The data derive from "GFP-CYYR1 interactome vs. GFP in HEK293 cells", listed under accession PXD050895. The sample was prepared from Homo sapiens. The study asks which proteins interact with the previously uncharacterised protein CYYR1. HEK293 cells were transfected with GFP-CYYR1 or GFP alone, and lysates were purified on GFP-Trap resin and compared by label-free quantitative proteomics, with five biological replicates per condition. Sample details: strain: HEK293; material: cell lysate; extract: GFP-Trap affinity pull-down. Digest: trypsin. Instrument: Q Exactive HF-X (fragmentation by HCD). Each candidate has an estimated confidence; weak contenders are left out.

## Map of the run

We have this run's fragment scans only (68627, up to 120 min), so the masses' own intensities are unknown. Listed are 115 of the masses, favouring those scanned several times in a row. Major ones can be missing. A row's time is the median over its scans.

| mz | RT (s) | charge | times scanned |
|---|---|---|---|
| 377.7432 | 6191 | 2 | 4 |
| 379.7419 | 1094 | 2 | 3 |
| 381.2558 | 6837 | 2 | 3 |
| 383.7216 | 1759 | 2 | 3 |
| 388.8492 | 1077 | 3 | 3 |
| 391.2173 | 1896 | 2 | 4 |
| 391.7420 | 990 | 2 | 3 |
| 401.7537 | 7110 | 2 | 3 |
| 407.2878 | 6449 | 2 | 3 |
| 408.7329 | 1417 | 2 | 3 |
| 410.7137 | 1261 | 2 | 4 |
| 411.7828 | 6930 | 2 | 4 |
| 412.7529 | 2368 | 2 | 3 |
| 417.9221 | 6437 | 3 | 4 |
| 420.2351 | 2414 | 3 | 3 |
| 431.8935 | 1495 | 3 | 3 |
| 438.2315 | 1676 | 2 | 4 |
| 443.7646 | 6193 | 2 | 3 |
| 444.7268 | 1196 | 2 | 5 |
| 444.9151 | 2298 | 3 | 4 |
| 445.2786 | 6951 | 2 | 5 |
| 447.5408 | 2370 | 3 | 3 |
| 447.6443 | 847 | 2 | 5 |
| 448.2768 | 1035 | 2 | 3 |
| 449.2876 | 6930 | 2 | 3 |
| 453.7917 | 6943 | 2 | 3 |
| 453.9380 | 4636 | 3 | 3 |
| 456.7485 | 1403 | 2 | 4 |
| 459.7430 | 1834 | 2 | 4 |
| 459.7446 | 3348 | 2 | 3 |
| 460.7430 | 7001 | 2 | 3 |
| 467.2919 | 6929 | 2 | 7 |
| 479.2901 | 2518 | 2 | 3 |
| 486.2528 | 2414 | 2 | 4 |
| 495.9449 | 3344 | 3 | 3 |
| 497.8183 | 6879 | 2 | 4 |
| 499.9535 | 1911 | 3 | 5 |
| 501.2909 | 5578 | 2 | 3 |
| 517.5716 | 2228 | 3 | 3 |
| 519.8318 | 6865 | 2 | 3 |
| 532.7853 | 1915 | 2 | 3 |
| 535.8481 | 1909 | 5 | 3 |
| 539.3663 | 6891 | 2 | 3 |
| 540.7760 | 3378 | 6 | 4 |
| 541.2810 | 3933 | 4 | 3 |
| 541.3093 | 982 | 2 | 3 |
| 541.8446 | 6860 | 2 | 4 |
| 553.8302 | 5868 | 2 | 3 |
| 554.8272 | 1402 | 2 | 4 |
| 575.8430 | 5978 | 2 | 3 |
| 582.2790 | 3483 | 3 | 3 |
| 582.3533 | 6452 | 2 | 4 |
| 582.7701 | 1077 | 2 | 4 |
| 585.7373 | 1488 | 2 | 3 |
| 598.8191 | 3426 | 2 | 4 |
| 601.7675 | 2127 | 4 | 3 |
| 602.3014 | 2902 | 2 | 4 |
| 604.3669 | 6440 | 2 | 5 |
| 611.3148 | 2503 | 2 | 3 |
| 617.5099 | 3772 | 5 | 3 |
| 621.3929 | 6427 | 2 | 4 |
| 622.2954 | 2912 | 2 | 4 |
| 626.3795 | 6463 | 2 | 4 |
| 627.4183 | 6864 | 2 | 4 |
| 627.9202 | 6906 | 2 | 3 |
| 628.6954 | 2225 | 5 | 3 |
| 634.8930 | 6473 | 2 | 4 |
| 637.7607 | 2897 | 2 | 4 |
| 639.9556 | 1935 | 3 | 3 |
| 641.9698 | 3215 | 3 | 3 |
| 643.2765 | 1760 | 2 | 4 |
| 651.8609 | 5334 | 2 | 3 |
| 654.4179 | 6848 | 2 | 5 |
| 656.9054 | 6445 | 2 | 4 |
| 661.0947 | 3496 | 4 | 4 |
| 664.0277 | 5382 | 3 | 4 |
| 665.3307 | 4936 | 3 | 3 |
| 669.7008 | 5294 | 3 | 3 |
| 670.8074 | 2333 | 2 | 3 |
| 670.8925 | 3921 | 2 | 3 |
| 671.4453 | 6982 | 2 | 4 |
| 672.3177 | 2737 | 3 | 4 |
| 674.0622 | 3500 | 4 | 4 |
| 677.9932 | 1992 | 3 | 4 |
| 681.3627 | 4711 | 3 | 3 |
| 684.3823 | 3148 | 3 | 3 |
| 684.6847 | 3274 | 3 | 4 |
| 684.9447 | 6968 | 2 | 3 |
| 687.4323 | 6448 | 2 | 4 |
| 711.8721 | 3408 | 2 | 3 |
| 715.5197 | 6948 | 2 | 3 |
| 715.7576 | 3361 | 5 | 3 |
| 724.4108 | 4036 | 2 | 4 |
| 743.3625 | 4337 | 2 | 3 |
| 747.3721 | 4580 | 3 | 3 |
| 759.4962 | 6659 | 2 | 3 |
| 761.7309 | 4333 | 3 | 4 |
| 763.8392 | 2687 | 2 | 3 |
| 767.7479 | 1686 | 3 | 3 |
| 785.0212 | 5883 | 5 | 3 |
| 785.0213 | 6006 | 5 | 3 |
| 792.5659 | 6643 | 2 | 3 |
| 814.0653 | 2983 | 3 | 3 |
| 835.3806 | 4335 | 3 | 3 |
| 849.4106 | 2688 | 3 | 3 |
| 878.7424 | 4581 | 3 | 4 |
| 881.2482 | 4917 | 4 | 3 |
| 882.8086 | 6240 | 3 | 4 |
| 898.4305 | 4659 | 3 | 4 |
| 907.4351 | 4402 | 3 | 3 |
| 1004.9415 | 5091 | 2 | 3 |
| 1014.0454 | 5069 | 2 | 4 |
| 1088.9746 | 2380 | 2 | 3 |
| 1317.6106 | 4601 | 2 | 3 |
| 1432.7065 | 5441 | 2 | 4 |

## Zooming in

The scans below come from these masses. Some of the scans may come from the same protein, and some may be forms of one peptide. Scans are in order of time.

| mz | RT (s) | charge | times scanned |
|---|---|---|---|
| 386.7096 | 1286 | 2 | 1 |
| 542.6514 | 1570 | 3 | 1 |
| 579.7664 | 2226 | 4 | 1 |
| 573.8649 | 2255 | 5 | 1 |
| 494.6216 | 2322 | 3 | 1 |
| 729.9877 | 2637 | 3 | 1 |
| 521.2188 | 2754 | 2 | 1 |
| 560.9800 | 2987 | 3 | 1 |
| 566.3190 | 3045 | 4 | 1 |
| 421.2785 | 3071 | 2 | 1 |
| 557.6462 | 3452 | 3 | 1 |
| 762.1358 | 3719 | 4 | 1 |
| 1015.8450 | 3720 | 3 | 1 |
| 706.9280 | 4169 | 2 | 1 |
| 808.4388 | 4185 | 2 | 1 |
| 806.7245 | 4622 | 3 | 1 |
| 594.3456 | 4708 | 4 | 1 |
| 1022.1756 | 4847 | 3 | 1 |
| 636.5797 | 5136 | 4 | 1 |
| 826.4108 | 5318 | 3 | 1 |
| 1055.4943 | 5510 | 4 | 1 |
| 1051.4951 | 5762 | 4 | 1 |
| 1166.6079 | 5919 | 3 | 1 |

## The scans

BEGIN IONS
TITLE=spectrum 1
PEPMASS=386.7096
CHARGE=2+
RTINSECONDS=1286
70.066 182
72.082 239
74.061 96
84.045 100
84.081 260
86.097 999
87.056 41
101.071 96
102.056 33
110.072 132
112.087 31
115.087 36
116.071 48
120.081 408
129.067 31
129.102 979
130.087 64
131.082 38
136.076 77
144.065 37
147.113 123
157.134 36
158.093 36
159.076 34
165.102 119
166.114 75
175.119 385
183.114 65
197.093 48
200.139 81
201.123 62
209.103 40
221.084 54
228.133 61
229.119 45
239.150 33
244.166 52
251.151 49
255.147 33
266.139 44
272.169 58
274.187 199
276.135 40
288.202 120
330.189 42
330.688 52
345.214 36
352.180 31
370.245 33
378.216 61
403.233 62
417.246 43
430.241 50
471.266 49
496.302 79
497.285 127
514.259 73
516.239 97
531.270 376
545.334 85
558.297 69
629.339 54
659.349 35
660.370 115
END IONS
Top hit: [Acetyl]-AKPCGVR
Confidence in the match: 95%
Protein: Proteasome activator complex subunit 2 (PSME2, Q9UL46)
Assigned peaks: Imm-P = 70.066, Imm-V = 72.082, Imm-K-NH3 = 84.081, Imm-R-NH3 = 112.087, y1-NH3 = 158.093, y1 = 175.119, y5²⁺ = 266.139, y2 = 274.187, y6²⁺ = 330.189, y5 = 531.270

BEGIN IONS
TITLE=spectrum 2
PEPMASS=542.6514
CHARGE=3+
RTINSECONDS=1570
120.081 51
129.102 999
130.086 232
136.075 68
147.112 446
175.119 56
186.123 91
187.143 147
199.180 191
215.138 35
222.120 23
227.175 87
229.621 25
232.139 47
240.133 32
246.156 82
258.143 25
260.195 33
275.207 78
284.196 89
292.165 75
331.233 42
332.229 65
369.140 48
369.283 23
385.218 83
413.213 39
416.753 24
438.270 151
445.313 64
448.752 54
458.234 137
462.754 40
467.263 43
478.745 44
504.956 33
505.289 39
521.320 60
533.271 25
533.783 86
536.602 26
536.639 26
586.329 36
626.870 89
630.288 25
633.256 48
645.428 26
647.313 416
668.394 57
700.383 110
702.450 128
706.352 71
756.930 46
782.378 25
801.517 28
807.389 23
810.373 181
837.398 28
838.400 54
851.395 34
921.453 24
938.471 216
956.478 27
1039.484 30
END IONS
Top hit: LLM[Oxidation]HGKEVGSIIGKK
Confidence in the match: 99%
Protein: Poly(rC)-binding protein 1 (PCBP1, Q15365) (or a close relative)
Assigned peaks: y1-H2O = 129.102, y1-NH3 = 130.086, y1 = 147.112, a2 = 199.180, b2 = 227.175, GSI-H2O internal = 240.133, GSI internal = 258.143, y2 = 275.207, IIG internal = 284.196, y3 = 332.229, b7²⁺ = 413.213, y4 = 445.313, b8²⁺ = 462.754, y13³⁺ = 467.263, y14³⁺ = 504.956, y14³⁺ 13C = 505.289, y10-NH3²⁺ = 521.320, y12²⁺ = 626.870, y6 = 645.428, y13²⁺ = 700.383, y7 = 702.450, y14²⁺ = 756.930, y8 = 801.517

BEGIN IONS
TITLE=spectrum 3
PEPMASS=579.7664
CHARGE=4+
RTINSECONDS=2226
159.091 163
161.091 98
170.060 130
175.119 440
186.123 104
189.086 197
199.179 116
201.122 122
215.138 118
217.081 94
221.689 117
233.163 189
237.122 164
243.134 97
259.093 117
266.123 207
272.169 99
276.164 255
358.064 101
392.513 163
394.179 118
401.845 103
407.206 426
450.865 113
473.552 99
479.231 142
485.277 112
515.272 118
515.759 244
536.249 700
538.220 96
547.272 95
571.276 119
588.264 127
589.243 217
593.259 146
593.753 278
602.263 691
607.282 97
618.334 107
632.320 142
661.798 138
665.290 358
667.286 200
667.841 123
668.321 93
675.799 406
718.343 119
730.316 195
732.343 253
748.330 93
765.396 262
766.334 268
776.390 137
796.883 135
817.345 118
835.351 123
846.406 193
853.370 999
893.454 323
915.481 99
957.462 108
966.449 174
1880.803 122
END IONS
Top hit: KSEEDGKEYHFISTEEMTR
Confidence in the match: 99%
Protein: 55 kDa erythrocyte membrane protein (MPP1, Q00013)
Assigned peaks: ST-CO internal = 161.091, y1 = 175.119, GK internal = 186.123, ST internal = 189.086, IS internal = 201.122, SE internal = 217.081, EE internal = 259.093, y2 = 276.164, b10³⁺ = 401.845, y3 = 407.206, b11³⁺ = 450.865, y4 = 536.249, b5 = 589.243, b10-H2O²⁺ = 593.259, b10-NH3²⁺ = 593.753, b10²⁺ = 602.263, y5 = 665.290, b11-NH3²⁺ = 667.286, b11²⁺ = 675.799, b12²⁺ = 732.343, y6-H2O = 748.330, y6 = 766.334, y7-H2O = 835.351, y7 = 853.370, y8 = 966.449

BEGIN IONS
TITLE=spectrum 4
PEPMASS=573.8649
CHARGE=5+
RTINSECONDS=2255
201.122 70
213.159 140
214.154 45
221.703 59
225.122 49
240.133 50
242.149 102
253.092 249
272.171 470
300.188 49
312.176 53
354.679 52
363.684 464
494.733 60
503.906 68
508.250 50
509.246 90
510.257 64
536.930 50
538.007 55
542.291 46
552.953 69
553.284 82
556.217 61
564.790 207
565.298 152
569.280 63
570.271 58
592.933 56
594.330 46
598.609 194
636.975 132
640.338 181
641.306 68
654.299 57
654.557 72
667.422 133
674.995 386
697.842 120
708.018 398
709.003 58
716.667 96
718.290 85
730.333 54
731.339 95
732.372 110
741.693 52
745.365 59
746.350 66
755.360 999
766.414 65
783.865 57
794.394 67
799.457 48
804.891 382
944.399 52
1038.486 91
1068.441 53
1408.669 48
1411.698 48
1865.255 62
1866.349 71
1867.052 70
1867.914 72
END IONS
Top hit: DHFGFNPEKPWGHRGDFDEREHR
Confidence in the match: 90%
Protein: SR-related and CTD-associated factor 8 (SCAF8, Q9UPN6)
Assigned peaks: b2 = 253.092, y2 = 312.176, y5-H2O²⁺ = 354.679, y5²⁺ = 363.684, y7²⁺ = 494.733, y14³⁺ = 598.609, y15³⁺ = 641.306, y17³⁺ = 716.667, b6 = 718.290

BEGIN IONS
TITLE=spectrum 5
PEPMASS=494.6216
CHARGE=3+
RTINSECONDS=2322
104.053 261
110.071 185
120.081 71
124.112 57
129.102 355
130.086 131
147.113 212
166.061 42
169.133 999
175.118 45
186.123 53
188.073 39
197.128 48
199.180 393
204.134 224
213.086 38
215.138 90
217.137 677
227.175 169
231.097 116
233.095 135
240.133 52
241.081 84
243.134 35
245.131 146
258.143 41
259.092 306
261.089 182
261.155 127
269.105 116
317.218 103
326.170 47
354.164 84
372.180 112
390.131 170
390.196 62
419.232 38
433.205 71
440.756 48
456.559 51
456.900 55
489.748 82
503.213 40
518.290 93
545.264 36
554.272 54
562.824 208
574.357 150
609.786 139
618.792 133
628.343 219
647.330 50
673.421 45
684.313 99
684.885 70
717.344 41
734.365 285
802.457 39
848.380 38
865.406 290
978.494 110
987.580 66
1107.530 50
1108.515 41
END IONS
Against scan 2, the neutral mass is about 144.09 Da lighter. Recurring here: scan 2's b2 and y1. Shifted by that mass, divided by the ion's charge: scan 2's y13²⁺ to 628.343 (y12²⁺ here), y13³⁺ to 419.232 (y12³⁺ here), y14²⁺ to 684.885 (y13²⁺ here).
Top hit: LLMHGKEVGSIIGK
Confidence in the match: 99%
Protein: Poly(rC)-binding protein 1 (PCBP1, Q15365) (or a close relative)
Assigned peaks: Imm-M = 104.053, Imm-H = 110.071, y1-H2O = 129.102, y1-NH3 = 130.086, y1 = 147.113, y2-H2O = 186.123, a2 = 199.180, y2 = 204.134, b2 = 227.175, GSI-H2O internal = 240.133, GSI internal = 258.143, y3 = 317.218, y12³⁺ = 419.232, y11²⁺ = 562.824, y6 = 574.357, y12²⁺ = 628.343, y7 = 673.421, y13²⁺ = 684.885, y8 = 802.457, y10 = 987.580
Likely interfering peptide: LMEEIMSEKENK [z=3] - b2 = 245.131, y2 = 261.155, y3 = 390.196, b4 = 503.213, y4 = 518.290, y5 = 647.330, y6 = 734.365, y7 = 865.406, y8 = 978.494, y9 = 1107.530

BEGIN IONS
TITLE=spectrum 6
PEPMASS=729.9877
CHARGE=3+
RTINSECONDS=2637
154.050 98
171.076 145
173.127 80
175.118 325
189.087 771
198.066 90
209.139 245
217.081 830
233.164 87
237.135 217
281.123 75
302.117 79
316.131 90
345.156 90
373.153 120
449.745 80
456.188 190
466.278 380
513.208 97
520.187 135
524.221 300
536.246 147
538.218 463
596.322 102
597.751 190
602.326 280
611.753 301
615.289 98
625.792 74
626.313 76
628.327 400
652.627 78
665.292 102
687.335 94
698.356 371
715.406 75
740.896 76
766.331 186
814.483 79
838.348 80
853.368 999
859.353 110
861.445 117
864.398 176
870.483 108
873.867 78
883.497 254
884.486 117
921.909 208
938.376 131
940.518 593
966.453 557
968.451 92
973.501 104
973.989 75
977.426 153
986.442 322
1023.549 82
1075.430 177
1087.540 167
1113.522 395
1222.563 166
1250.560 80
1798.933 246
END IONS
Against scan 3, the neutral mass is about 128.10 Da lighter. Recurring here: that scan's y1, y4, y5, y6, y7 and y8. Moved by the same mass, divided by the ion's charge: that scan's b10²⁺ to 538.218 (b9²⁺ here), b11²⁺ to 611.753 (b10²⁺ here).
Top hit: SEEDGKEYHFISTEEMTR
Confidence in the match: 99%
Protein: 55 kDa erythrocyte membrane protein (MPP1, Q00013)
Assigned peaks: y1 = 175.118, a2 = 189.087, b2 = 217.081, y4 = 536.246, b9²⁺ = 538.218, b10²⁺ = 611.753, y10²⁺ = 625.792, y5 = 665.292, y6 = 766.331, y7 = 853.368, y14²⁺ = 864.398, y15²⁺ = 921.909, b8 = 938.376, y8 = 966.453, y16-H2O²⁺ = 977.426, y16²⁺ = 986.442, b9 = 1075.430, y9 = 1113.522

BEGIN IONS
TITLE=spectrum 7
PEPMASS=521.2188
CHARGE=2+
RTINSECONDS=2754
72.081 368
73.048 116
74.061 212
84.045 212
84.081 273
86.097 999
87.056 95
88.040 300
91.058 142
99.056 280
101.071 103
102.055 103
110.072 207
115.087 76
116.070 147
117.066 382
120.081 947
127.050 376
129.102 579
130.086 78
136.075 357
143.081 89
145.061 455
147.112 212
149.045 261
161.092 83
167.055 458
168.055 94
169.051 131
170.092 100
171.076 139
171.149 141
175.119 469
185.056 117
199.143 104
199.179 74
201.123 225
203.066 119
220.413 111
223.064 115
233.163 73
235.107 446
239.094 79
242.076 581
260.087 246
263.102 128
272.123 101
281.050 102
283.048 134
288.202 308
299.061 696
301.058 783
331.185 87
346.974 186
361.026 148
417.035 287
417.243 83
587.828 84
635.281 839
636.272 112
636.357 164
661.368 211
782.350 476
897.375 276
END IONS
Top hit: GSDFDCELR
Confidence in the match: 99%
Protein: Heterogeneous nuclear ribonucleoprotein K (HNRNPK, P61978)
Assigned peaks: Imm-E-H2O = 84.045, Imm-L/I = 86.097, Imm-D = 88.040, Imm-E = 102.055, a2 = 117.066, Imm-F = 120.081, b2-H2O = 127.050, b2 = 145.061, y1 = 175.119, b3-H2O = 242.076, b3 = 260.087, y2 = 288.202, y3 = 417.243, y5 = 635.281, y6 = 782.350, y7 = 897.375

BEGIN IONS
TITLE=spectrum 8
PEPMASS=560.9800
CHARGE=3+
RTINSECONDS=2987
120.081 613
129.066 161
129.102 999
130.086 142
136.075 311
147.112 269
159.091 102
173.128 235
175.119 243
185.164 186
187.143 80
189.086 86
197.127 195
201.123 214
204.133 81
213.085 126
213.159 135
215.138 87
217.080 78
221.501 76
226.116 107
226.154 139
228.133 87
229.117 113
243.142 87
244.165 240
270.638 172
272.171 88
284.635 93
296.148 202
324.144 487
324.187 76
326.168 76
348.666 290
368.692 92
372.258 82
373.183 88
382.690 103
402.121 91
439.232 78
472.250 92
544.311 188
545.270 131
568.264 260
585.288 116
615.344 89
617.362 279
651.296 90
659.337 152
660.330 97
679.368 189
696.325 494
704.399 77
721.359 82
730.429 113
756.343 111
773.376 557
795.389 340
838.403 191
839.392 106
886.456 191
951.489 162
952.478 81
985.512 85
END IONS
Top hit: [Gln->pyro-Glu]-QLVEDRNLLVENKK
Confidence in the match: 90%
Protein: Pre-mRNA-splicing factor 18 (PRPF18, Q99633)
Assigned peaks: y1-H2O = 129.102, y1-NH3 = 130.086, y1 = 147.112, a2 = 197.127, b3 = 324.187, b5 = 568.264, y5 = 617.362, y11²⁺ = 679.368, b7 = 838.403, b8 = 951.489

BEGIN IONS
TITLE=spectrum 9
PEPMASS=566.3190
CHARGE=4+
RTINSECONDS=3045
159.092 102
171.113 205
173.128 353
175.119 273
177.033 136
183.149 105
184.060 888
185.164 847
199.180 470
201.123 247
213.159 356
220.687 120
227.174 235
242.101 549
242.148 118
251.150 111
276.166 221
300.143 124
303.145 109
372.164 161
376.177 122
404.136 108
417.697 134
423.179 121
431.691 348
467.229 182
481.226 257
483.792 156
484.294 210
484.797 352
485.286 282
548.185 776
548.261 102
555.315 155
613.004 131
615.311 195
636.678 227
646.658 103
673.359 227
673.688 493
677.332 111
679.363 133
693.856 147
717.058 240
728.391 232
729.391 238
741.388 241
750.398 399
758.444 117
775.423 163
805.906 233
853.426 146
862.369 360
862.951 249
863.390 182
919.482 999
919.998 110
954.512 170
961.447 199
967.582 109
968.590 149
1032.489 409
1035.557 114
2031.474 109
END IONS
Top hit: ILQALLEKEDESQRLHLAR
Confidence in the match: 90%
Protein: Trichoplein keratin filament-binding protein (TCHP, Q9BT92)
Assigned peaks: y1 = 175.119, a2 = 199.180, b2 = 227.174, y9²⁺ = 555.315, y15³⁺ = 613.004, y16³⁺ = 636.678, y17³⁺ = 679.363, y18³⁺ = 717.058, y12²⁺ = 741.388, y13²⁺ = 805.906, y16²⁺ = 954.512, b18-H2O²⁺ = 1035.557

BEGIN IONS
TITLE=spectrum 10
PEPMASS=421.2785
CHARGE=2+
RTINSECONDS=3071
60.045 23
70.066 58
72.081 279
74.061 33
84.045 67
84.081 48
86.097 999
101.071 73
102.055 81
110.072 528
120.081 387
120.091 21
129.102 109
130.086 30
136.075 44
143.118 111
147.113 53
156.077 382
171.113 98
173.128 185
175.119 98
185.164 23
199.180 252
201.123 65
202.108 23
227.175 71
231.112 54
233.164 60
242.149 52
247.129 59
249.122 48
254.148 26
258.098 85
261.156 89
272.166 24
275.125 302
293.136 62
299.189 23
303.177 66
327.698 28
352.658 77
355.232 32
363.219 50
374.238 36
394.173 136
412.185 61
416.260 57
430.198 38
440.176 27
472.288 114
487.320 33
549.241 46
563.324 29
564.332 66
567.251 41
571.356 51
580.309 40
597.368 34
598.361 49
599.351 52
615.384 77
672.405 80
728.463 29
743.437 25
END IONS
Top hit: IIQIINK
Confidence in the match: 95%
Protein: 55 kDa erythrocyte membrane protein (MPP1, Q00013) (or a close relative)
Assigned peaks: Imm-Q-NH3 = 84.045, Imm-K-NH3 = 84.081, Imm-L/I = 86.097, Imm-Q = 101.071, y1-H2O = 129.102, y1-NH3 = 130.086, y1 = 147.113, a2 = 199.180, b2 = 227.175, y2 = 261.156, b3 = 355.232, y3 = 374.238, y4 = 487.320, y5-NH3 = 598.361, y5 = 615.384, y6 = 728.463
Likely interfering peptide: VATVSLPR [z=2] - b2 = 171.113, y1 = 175.119, y4 = 472.288, y5 = 571.356, y6 = 672.405, y7 = 743.437

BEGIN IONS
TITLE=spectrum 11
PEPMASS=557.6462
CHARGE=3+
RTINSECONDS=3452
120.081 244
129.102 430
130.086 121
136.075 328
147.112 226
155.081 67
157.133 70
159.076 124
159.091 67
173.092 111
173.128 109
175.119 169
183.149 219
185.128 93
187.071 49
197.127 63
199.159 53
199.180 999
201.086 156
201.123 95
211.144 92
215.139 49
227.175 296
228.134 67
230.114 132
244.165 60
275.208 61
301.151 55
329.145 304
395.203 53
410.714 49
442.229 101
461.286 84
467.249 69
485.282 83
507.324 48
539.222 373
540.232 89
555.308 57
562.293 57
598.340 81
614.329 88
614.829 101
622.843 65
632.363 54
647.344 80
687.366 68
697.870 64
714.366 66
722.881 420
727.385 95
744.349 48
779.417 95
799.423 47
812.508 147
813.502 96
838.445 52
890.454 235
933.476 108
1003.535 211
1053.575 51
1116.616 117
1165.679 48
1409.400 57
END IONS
Top hit: LIAEQLLYEHWKK
Confidence in the match: 99%
Protein: Trichoplein keratin filament-binding protein (TCHP, Q9BT92)
Assigned peaks: y1-H2O = 129.102, y1-NH3 = 130.086, Imm-Y = 136.075, y1 = 147.112, IA-CO internal = 157.133, Imm-W = 159.091, AE-CO internal = 173.092, IA internal = 185.128, a2 = 199.180, AE internal = 201.086, b2 = 227.175, y2 = 275.208, AEQ internal = 329.145, IAEQ internal = 442.229, y3 = 461.286, b5 = 555.308, y4 = 598.340, y9-NH3²⁺ = 614.329, y9-NH3²⁺ 13C = 614.829, y9²⁺ = 622.843, y10²⁺ = 687.366, y11-NH3²⁺ = 714.366, y11²⁺ = 722.881, y5 = 727.385, y12²⁺ = 779.417, y6 = 890.454, y7 = 1003.535, y8 = 1116.616

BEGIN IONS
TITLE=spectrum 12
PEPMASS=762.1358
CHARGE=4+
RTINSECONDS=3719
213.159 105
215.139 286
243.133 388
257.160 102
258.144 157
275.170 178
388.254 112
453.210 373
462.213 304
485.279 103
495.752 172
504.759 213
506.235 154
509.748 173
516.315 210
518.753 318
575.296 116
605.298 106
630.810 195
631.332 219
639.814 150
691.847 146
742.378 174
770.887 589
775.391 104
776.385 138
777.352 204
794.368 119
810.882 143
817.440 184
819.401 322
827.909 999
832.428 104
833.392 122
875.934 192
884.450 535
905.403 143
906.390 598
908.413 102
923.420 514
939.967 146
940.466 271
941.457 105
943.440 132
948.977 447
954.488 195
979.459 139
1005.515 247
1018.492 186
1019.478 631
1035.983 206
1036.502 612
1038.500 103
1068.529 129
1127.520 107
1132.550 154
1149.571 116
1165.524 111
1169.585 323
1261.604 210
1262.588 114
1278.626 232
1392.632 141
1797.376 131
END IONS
Top hit: QGSLHVGDEILEINGTNVTNHSVDQLQK
Confidence in the match: 99%
Protein: 55 kDa erythrocyte membrane protein (MPP1, Q00013)
Assigned peaks: EI-CO internal = 215.139, EI internal = 243.133, y2-H2O = 257.160, y2-NH3 = 258.144, y2 = 275.170, y3 = 388.254, b9-H2O²⁺ = 453.210, b9²⁺ = 462.213, b5-NH3 = 506.235, b10-H2O²⁺ = 509.748, y4 = 516.315, b10²⁺ = 518.753, b11²⁺ = 575.296, b6-NH3 = 605.298, b12-H2O²⁺ = 630.810, y5 = 631.332, b12²⁺ = 639.814, y12²⁺ = 691.847, y13²⁺ = 742.378, y14²⁺ = 770.887, b8-NH3 = 777.352, b8 = 794.368, y7 = 817.440, y15-NH3²⁺ = 819.401, y15²⁺ = 827.909, y16-NH3²⁺ = 875.934, y16²⁺ = 884.450, b9-H2O = 905.403, b9-NH3 = 906.390, b9 = 923.420, y17-H2O²⁺ = 939.967, y17-NH3²⁺ = 940.466, y17²⁺ = 948.977, y8 = 954.488, y18²⁺ = 1005.515, b10-H2O = 1018.492, b10-NH3 = 1019.478, b10 = 1036.502, y9 = 1068.529, b11-NH3 = 1132.550, b11 = 1149.571, y10 = 1169.585, b12-NH3 = 1261.604, b12 = 1278.626

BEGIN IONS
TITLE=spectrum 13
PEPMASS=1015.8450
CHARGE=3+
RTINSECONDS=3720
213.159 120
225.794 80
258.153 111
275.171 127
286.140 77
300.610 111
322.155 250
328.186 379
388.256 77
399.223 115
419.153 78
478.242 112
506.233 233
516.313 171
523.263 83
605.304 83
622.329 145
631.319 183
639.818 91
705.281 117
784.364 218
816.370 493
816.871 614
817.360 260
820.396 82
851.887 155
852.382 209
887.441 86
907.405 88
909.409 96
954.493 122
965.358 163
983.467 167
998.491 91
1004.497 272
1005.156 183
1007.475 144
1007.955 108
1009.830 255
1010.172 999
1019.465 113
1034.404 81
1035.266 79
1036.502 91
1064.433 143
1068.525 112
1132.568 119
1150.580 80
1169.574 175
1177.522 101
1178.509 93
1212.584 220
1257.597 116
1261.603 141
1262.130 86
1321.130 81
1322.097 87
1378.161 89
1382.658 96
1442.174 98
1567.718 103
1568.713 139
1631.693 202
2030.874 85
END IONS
Same neutral mass as scan 12, in a different charge state and at about the same time. The peaks in common include scan 12's b10, b12²⁺, y2, y3, y4, y8, y9 and y10.
Top hit: QGSLHVGDEILEINGTNVTNHSVDQLQK
Confidence in the match: 90%
Protein: 55 kDa erythrocyte membrane protein (MPP1, Q00013)
Assigned peaks: y2 = 275.171, y3 = 388.256, b5-NH3 = 506.233, y4 = 516.313, b5 = 523.263, b6-NH3 = 605.304, b6 = 622.329, b12²⁺ = 639.818, y8 = 954.493, precursor-H2O³⁺ = 1009.830, precursor-NH3³⁺ = 1010.172, b10-NH3 = 1019.465, b10 = 1036.502, y9 = 1068.525, b11-NH3 = 1132.568, y10 = 1169.574, y22²⁺ = 1212.584, b12-NH3 = 1261.603, y23²⁺ = 1262.130, b25-NH3²⁺ = 1321.130

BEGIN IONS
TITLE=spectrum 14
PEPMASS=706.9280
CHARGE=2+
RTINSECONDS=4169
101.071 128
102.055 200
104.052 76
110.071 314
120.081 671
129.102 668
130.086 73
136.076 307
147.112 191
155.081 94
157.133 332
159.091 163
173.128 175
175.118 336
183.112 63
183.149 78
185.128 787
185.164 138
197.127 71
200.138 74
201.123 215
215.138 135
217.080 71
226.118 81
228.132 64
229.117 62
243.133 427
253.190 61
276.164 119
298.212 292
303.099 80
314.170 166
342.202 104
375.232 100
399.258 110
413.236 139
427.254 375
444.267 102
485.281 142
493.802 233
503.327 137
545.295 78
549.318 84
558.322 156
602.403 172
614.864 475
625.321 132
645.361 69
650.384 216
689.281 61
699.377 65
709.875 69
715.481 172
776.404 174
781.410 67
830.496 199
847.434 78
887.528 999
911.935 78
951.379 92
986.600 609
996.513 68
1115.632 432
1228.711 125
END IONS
Top hit: LAINLGLKESQVK
Confidence in the match: 50%
Protein: Homeobox protein DBX2 (DBX2, Q6ZNG2), if the peptide is right
Assigned peaks: Imm-Q = 101.071, Imm-E = 102.055, y1-H2O = 129.102, y1-NH3 = 130.086, y1 = 147.112, a2 = 157.133, b2 = 185.128, b3 = 298.212, y10-H2O²⁺ = 549.318, y10²⁺ = 558.322, y11²⁺ = 614.864, y12²⁺ = 650.384, y10 = 1115.632

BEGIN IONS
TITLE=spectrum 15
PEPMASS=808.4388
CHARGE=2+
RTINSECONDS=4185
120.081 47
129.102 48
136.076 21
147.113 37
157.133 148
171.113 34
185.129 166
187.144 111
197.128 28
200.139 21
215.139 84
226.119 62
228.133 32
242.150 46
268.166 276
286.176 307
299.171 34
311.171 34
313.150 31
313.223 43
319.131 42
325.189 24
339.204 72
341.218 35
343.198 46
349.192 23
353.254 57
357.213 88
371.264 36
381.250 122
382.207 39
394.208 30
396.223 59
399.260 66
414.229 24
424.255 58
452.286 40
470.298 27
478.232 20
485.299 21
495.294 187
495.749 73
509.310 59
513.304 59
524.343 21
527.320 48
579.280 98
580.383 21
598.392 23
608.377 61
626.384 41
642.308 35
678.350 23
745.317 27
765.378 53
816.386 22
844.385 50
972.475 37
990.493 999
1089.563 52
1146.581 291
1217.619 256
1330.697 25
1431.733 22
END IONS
Top hit: AITIAGVPQSVTECVK
Confidence in the match: 99%
Protein: Poly(rC)-binding protein 1 (PCBP1, Q15365)
Assigned peaks: y1-H2O = 129.102, y1 = 147.113, a2 = 157.133, b2 = 185.129, IT-CO internal = 187.144, VP internal = 197.128, IT internal = 215.139, PQ internal = 226.119, AGV internal = 228.133, IAG internal = 242.150, b3-H2O = 268.166, b3 = 286.176, PQS internal = 313.150, VPQ internal = 325.189, IAGV internal = 341.218, TIAG internal = 343.198, y3 = 349.192, a4 = 371.264, b4-H2O = 381.250, GVPQ internal = 382.207, b4 = 399.260, b5-H2O = 452.286, b5 = 470.298, y4 = 478.232, y9²⁺ = 495.749, b6-H2O = 509.310, b6 = 527.320, y5 = 579.280, a7 = 598.392, b7-H2O = 608.377, b7 = 626.384, PQSVTE internal = 642.308, y6 = 678.350, y7 = 765.378, y9-H2O = 972.475, y9 = 990.493, y10 = 1089.563, y11 = 1146.581, y12 = 1217.619, y13 = 1330.697, y14 = 1431.733

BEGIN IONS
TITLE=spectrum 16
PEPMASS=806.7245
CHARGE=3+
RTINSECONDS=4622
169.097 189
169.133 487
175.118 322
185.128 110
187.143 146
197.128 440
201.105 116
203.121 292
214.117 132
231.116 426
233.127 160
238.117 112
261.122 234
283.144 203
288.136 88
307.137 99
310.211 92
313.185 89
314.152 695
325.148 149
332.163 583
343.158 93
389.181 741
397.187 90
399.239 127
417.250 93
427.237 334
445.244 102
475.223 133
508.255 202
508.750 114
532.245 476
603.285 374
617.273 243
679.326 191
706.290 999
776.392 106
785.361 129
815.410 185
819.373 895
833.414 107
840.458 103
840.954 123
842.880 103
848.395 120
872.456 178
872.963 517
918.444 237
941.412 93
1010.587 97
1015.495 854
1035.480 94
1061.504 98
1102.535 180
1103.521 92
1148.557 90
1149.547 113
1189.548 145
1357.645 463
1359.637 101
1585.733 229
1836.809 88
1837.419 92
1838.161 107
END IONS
Top hit: VMTIPYQPMPASSPVICAGGQDR
Confidence in the match: 99%
Protein: Poly(rC)-binding protein 1 (PCBP1, Q15365)
Assigned peaks: PA internal = 169.097, PV-CO internal = 169.133, y1 = 175.118, PV internal = 197.128, a2 = 203.121, b2 = 231.116, PY-CO internal = 233.127, y4²⁺ = 238.117, PY internal = 261.122, ICA internal = 288.136, PVI internal = 310.211, b3-H2O = 314.152, b3 = 332.163, PASS internal = 343.158, PYQ internal = 389.181, PMPA internal = 397.187, a4 = 417.250, b4-H2O = 427.237, b4 = 445.244, y4 = 475.223, y10²⁺ = 508.255, y5 = 532.245, y6 = 603.285, PYQPM internal = 617.273, y14²⁺ = 679.326, y7 = 706.290, b7-H2O = 815.410, y8 = 819.373, b7 = 833.414, y17-H2O²⁺ = 848.395, y9 = 918.444, y10 = 1015.495, y20-NH3²⁺ = 1035.480, b9 = 1061.504, y11 = 1102.535, y12 = 1189.548, y14 = 1357.645, y16 = 1585.733

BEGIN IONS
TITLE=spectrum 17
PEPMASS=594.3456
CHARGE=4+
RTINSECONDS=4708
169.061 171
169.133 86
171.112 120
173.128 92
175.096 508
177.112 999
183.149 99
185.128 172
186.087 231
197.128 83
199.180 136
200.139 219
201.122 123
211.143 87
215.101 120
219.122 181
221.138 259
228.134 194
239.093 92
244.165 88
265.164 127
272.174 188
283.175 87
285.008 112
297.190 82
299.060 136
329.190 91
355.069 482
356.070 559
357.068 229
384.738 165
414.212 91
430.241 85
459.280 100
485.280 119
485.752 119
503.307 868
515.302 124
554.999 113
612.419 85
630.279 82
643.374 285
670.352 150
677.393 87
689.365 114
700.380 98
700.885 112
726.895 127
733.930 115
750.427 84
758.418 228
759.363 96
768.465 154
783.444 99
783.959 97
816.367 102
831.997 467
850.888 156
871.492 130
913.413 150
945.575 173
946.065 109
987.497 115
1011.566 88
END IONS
Top hit: GQWINLPVLQLTKDPLKTPGR
Confidence in the match: 90%
Protein: Aladin (AAAS, Q9NRG9)
Assigned peaks: b2-NH3 = 169.061, b2 = 186.087, y3 = 329.190, y7²⁺ = 384.738, y4 = 430.241, y15³⁺ = 554.999, y12²⁺ = 677.393, y13²⁺ = 733.930, y7 = 768.465, y15²⁺ = 831.997, y17²⁺ = 945.575

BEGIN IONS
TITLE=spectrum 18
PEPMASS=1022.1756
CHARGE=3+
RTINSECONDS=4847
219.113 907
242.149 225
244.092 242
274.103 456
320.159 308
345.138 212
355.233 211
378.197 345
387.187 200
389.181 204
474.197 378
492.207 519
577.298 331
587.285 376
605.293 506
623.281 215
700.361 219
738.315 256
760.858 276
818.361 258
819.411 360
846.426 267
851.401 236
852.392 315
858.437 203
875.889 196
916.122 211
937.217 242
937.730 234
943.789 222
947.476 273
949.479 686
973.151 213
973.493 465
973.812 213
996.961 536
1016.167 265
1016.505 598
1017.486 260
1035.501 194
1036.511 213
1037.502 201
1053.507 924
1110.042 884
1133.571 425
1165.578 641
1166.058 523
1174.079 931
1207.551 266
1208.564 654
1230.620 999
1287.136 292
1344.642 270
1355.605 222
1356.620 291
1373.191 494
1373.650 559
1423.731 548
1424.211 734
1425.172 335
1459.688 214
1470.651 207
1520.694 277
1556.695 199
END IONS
Top hit: FATGDIIQIINKDDSNWWQGRVEGSSK
Confidence in the match: 99%
Protein: 55 kDa erythrocyte membrane protein (MPP1, Q00013)
Assigned peaks: b2 = 219.113, IQ internal = 242.149, TGD internal = 274.103, b3 = 320.159, ATGD internal = 345.138, IIQ internal = 355.233, y4 = 378.197, TGDI internal = 387.187, b5-H2O = 474.197, b5 = 492.207, a6 = 577.298, b6-H2O = 587.285, b6 = 605.293, b7-H2O = 700.361, y13²⁺ = 760.858, b8 = 846.426, y15²⁺ = 875.889, y9 = 947.476, y26³⁺ = 973.151, y26³⁺ 13C = 973.493, y17²⁺ = 996.961, precursor-H2O³⁺ = 1016.167, precursor-NH3³⁺ = 1016.505, y18²⁺ = 1053.507, y19²⁺ = 1110.042, y10 = 1133.571, y20-NH3²⁺ = 1165.578, y20²⁺ = 1174.079, y21²⁺ = 1230.620, y22²⁺ = 1287.136, y24²⁺ = 1373.191, y25²⁺ = 1423.731, b26²⁺ = 1459.688

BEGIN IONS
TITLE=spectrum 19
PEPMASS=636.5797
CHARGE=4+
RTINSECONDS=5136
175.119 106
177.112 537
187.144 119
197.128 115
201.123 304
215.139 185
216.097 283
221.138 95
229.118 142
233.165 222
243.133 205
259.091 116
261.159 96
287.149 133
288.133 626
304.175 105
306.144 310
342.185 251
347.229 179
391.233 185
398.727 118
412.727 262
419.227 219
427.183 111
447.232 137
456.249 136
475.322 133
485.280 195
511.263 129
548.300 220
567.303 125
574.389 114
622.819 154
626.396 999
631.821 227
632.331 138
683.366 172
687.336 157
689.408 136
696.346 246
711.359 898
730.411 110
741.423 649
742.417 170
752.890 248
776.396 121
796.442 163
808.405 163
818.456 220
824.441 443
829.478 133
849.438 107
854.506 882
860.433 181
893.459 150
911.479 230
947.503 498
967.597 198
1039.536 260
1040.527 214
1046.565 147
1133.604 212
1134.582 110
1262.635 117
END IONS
Top hit: FRPFYLSQLEESVEEDVKSLK
Confidence in the match: 99%
Protein: Receptor-interacting serine/threonine-protein kinase 1 (RIPK1, Q13546)
Assigned peaks: LS internal = 201.123, LE-CO internal = 215.139, SQ internal = 216.097, VE internal = 229.118, LE internal = 243.133, EE internal = 259.091, b2-NH3 = 287.149, b2 = 304.175, y3 = 347.229, b6²⁺ = 412.727, b7-H2O²⁺ = 447.232, b7²⁺ = 456.249, y4 = 475.322, b8-H2O²⁺ = 511.263, b4 = 548.300, y10²⁺ = 567.303, y5 = 574.389, y11-H2O²⁺ = 622.819, y11²⁺ = 631.821, precursor-NH3⁴⁺ = 632.331, a5 = 683.366, y12-H2O²⁺ = 687.336, y6 = 689.408, y12²⁺ = 696.346, b5 = 711.359, y13²⁺ = 752.890, a6 = 796.442, y14-NH3²⁺ = 808.405, y7 = 818.456, b6 = 824.441, y15²⁺ = 860.433, b7-H2O = 893.459, b7 = 911.479, y8 = 947.503, b8 = 1039.536, y9 = 1046.565, y10 = 1133.604, y11 = 1262.635

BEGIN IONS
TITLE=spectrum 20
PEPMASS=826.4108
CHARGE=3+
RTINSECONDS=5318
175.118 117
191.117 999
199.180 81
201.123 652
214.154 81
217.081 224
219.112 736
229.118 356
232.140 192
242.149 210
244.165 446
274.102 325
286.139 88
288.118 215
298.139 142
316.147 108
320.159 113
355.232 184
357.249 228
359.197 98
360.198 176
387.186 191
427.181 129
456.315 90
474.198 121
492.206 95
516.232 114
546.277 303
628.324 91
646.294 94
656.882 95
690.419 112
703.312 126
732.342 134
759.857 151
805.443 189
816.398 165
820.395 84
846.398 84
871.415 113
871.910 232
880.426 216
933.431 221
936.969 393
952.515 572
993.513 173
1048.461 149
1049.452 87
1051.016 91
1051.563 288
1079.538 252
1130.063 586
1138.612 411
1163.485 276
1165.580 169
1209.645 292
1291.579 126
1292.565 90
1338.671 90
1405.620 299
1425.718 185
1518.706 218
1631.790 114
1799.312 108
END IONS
Relative to scan 18, this peptide measures about 587.29 Da lighter. Recurring here: that scan's b2, b3 and b5. Shifted by that mass, divided by the ion's charge: scan 18's y10 to 546.277 (y4 here), y17²⁺ to 703.312 (y11²⁺ here), y18²⁺ to 759.857 (y12²⁺ here), y19²⁺ to 816.398 (y13²⁺ here), y20²⁺ to 880.426 (y14²⁺ here).
Top hit: FATGDIIQIINKDDSNWWQGR
Confidence in the match: 99%
Protein: 55 kDa erythrocyte membrane protein (MPP1, Q00013)
Assigned peaks: y1 = 175.118, a2 = 191.117, DI-CO internal = 201.123, IQ-CO internal = 214.154, b2 = 219.112, DI internal = 229.118, y2 = 232.140, IQ internal = 242.149, TGD internal = 274.102, GDI internal = 286.139, b3 = 320.159, IIQ internal = 355.232, y3 = 360.198, TGDI internal = 387.186, b5-H2O = 474.198, b5 = 492.206, y4 = 546.277, y10²⁺ = 646.294, y11²⁺ = 703.312, y12²⁺ = 759.857, y13²⁺ = 816.398, y6 = 846.398, y14-H2O²⁺ = 871.415, y14-NH3²⁺ = 871.910, y14²⁺ = 880.426, y7 = 933.431, y15²⁺ = 936.969, y16²⁺ = 993.513, y8 = 1048.461, y17²⁺ = 1051.016, y18²⁺ = 1079.538, y19²⁺ = 1130.063, y9 = 1163.485, y20²⁺ = 1165.580, y10 = 1291.579, y11 = 1405.620, y12 = 1518.706, y13 = 1631.790

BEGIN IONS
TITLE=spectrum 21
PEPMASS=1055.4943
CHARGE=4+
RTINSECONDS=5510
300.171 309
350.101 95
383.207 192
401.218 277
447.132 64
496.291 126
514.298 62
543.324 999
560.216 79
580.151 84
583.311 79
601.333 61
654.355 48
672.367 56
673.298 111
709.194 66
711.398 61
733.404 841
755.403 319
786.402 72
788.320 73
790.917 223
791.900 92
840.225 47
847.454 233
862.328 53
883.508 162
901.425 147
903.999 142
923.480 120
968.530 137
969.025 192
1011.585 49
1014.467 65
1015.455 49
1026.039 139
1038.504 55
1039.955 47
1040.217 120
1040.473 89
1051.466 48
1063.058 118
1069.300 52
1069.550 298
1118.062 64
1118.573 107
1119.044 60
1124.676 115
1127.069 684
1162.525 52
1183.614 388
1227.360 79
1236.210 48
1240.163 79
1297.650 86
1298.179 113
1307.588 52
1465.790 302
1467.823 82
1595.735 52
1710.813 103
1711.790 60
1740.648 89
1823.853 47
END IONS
Top hit: LWTLSANDMEDDSM[Oxidation]DLIDSDELLDPEDLKKPDPASLR
Confidence in the match: 85%
Also possible: LWTLSANDM[Oxidation]EDDSMDLIDSDELLDPEDLKKPDPASLR (10%)
The site of the modification is ambiguous.
Protein: Anamorsin (CIAPIN1, Q6FI81)
Assigned peaks (first sequence): b2 = 300.171, DSM[Oxidation] internal = 350.101, b3-H2O = 383.207, b3 = 401.218, EDDS internal = 447.132, b4-H2O = 496.291, b4 = 514.298, y5 = 543.324, PEDLK internal = 583.311, b5 = 601.333, b6-H2O = 654.355, b6 = 672.367, PEDLKK internal = 711.398, y13²⁺ = 733.404, y7 = 755.403, b7 = 786.402, y14²⁺ = 790.917, y15²⁺ = 847.454, y8 = 883.508, b8 = 901.425, y16²⁺ = 903.999, y17²⁺ = 968.530, y17²⁺ 13C = 969.025, y9 = 1011.585, b9-H2O = 1014.467, b9-NH3 = 1015.455, y18²⁺ = 1026.039, y19²⁺ = 1069.550, y20-H2O²⁺ = 1118.062, y20-NH3²⁺ = 1118.573, y10 = 1124.676, y20²⁺ = 1127.069, y21²⁺ = 1183.614, y22²⁺ = 1240.163, y23²⁺ = 1297.650, y13 = 1465.790, b15 = 1740.648

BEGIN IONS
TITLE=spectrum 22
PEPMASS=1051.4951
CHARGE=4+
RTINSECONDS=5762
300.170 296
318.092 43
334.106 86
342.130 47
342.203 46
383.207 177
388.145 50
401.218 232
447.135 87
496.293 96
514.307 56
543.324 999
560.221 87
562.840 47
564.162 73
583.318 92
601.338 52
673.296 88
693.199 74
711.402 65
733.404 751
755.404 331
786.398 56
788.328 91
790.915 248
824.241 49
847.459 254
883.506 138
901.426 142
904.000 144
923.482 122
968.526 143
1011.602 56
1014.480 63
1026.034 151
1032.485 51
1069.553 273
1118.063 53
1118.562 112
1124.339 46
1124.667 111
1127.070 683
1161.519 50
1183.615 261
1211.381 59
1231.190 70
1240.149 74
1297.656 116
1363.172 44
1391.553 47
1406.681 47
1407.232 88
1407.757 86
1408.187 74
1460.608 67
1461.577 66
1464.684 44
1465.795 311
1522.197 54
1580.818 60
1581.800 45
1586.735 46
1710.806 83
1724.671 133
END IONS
Relative to scan 21, the neutral mass is about 16.00 Da lighter. Recurring here: that scan's y16²⁺, y17²⁺, y18²⁺, y19²⁺, y20²⁺, y21²⁺, y22²⁺ and y23²⁺. Moved by the same mass: that scan's b15 to 1724.671.
Top hit: LWTLSANDMEDDSMDLIDSDELLDPEDLKKPDPASLR
Confidence in the match: 99%
Protein: Anamorsin (CIAPIN1, Q6FI81)
Assigned peaks: b2 = 300.170, DDS internal = 318.092, DSM internal = 334.106, DPE internal = 342.130, DLI internal = 342.203, b3-H2O = 383.207, SAND internal = 388.145, b3 = 401.218, EDDS internal = 447.135, b4-H2O = 496.293, b4 = 514.307, y5 = 543.324, y10²⁺ = 562.840, b5-H2O = 583.318, b5 = 601.338, PEDLKK internal = 711.402, y13²⁺ = 733.404, y7 = 755.404, y14²⁺ = 790.915, y15²⁺ = 847.459, y8 = 883.506, b8 = 901.426, y16²⁺ = 904.000, y17²⁺ = 968.526, y9 = 1011.602, b9-H2O = 1014.480, y18²⁺ = 1026.034, b9 = 1032.485, y19²⁺ = 1069.553, y20-H2O²⁺ = 1118.063, y20-NH3²⁺ = 1118.562, y10 = 1124.667, y20²⁺ = 1127.070, b10 = 1161.519, y21²⁺ = 1183.615, y22²⁺ = 1240.149, y23²⁺ = 1297.656, y24²⁺ = 1363.172, b12 = 1391.553, y25²⁺ = 1406.681, b13-H2O = 1460.608, b13-NH3 = 1461.577, y13 = 1465.795, y14 = 1580.818, b15 = 1724.671

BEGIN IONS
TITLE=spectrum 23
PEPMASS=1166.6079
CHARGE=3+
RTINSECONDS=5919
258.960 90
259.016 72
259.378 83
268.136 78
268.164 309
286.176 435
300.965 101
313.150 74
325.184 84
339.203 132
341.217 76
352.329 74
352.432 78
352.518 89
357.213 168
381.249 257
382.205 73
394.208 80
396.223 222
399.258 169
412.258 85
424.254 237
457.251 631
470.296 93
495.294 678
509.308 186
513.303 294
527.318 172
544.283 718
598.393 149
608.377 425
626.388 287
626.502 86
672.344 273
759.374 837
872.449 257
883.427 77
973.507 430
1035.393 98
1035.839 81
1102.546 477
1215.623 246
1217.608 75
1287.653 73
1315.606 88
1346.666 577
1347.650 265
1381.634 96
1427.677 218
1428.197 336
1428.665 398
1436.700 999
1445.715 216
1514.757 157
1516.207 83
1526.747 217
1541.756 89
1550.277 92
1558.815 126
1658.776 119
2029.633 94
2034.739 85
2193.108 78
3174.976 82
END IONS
Top hit: AITIAGVP[Oxidation]QS[Dehydrated]VTECVKQICLVMLETLSQSPQGR
Confidence in the match: 35%
Protein: Poly(rC)-binding protein 1 (PCBP1, Q15365), if the peptide is right
Assigned peaks: b3-H2O = 268.164, b3 = 286.176, QSP internal = 313.150, IAGV internal = 341.217, b4-H2O = 381.249, b4 = 399.258, y4 = 457.251, b5 = 470.296, b6-H2O = 509.308, b6 = 527.318, y5 = 544.283, a7 = 598.393, b7-H2O = 608.377, b7 = 626.388, y6 = 672.344, y7 = 759.374, y8 = 872.449, y9 = 973.507, y10 = 1102.546, y11 = 1215.623, y12 = 1346.666, y26-NH3²⁺ = 1428.197, y26²⁺ = 1436.700, y13 = 1445.715, y28²⁺ = 1514.757, y29-NH3²⁺ = 1541.756, y29²⁺ = 1550.277, y14 = 1558.815

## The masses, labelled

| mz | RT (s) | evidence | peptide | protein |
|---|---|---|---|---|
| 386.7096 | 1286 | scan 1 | [Acetyl]-AKPCGVR | PSME2 |
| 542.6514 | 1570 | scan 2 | LLM[Oxidation]HGKEVGSIIGKK | PCBP1 (or a close relative) |
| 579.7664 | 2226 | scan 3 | KSEEDGKEYHFISTEEMTR | MPP1 |
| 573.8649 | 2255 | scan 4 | DHFGFNPEKPWGHRGDFDEREHR | SCAF8 |
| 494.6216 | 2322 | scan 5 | LLMHGKEVGSIIGK | PCBP1 (or a close relative) |
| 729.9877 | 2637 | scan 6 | SEEDGKEYHFISTEEMTR | MPP1 |
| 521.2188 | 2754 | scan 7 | GSDFDCELR | HNRNPK |
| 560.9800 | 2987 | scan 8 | [Gln->pyro-Glu]-QLVEDRNLLVENKK | PRPF18 |
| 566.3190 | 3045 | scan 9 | ILQALLEKEDESQRLHLAR | TCHP |
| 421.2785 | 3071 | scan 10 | IIQIINK | MPP1 (or a close relative) |
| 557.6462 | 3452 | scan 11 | LIAEQLLYEHWKK | TCHP |
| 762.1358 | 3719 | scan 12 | QGSLHVGDEILEINGTNVTNHSVDQLQK | MPP1 |
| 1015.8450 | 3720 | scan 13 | QGSLHVGDEILEINGTNVTNHSVDQLQK | MPP1 |
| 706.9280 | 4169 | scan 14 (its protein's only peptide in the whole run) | LAINLGLKESQVK (uncertain) | DBX2, if the peptide is right (rests on one peptide) |
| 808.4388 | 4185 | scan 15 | AITIAGVPQSVTECVK | PCBP1 |
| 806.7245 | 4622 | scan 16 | VMTIPYQPMPASSPVICAGGQDR | PCBP1 |
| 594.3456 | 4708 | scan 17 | GQWINLPVLQLTKDPLKTPGR | AAAS |
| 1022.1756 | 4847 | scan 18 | FATGDIIQIINKDDSNWWQGRVEGSSK | MPP1 |
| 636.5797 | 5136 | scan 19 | FRPFYLSQLEESVEEDVKSLK | RIPK1 |
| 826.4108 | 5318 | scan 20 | FATGDIIQIINKDDSNWWQGR | MPP1 |
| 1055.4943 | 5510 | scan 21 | LWTLSANDMEDDSM[Oxidation]DLIDSDELLDPEDLKKPDPASLR (site uncertain) | CIAPIN1 |
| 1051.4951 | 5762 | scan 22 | LWTLSANDMEDDSMDLIDSDELLDPEDLKKPDPASLR | CIAPIN1 |
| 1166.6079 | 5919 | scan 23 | AITIAGVP[Oxidation]QS[Dehydrated]VTECVKQICLVMLETLSQSPQGR (only a guess) | PCBP1, if the peptide is right |

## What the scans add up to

- Scans 2, 5, 15 and 16: 4 peptides of Poly(rC)-binding protein 1 (PCBP1, Q15365). These scans cover residues 18-32, 145-160 and 178-200 of its 356 residues. 2 of the peptides could also come from a close relative. Scan 23 may belong here too.
- Scans 3, 6, 10, 12, 13, 18 and 20: 6 peptides of 55 kDa erythrocyte membrane protein (MPP1, Q00013). These scans cover residues 108-135, 186-212 and 323-341 of its 466 residues. 1 of the peptides could also come from a close relative.
- Scans 9 and 11: 2 peptides of Trichoplein keratin filament-binding protein (TCHP, Q9BT92). These scans cover residues 133-145 and 299-317 of its 498 residues.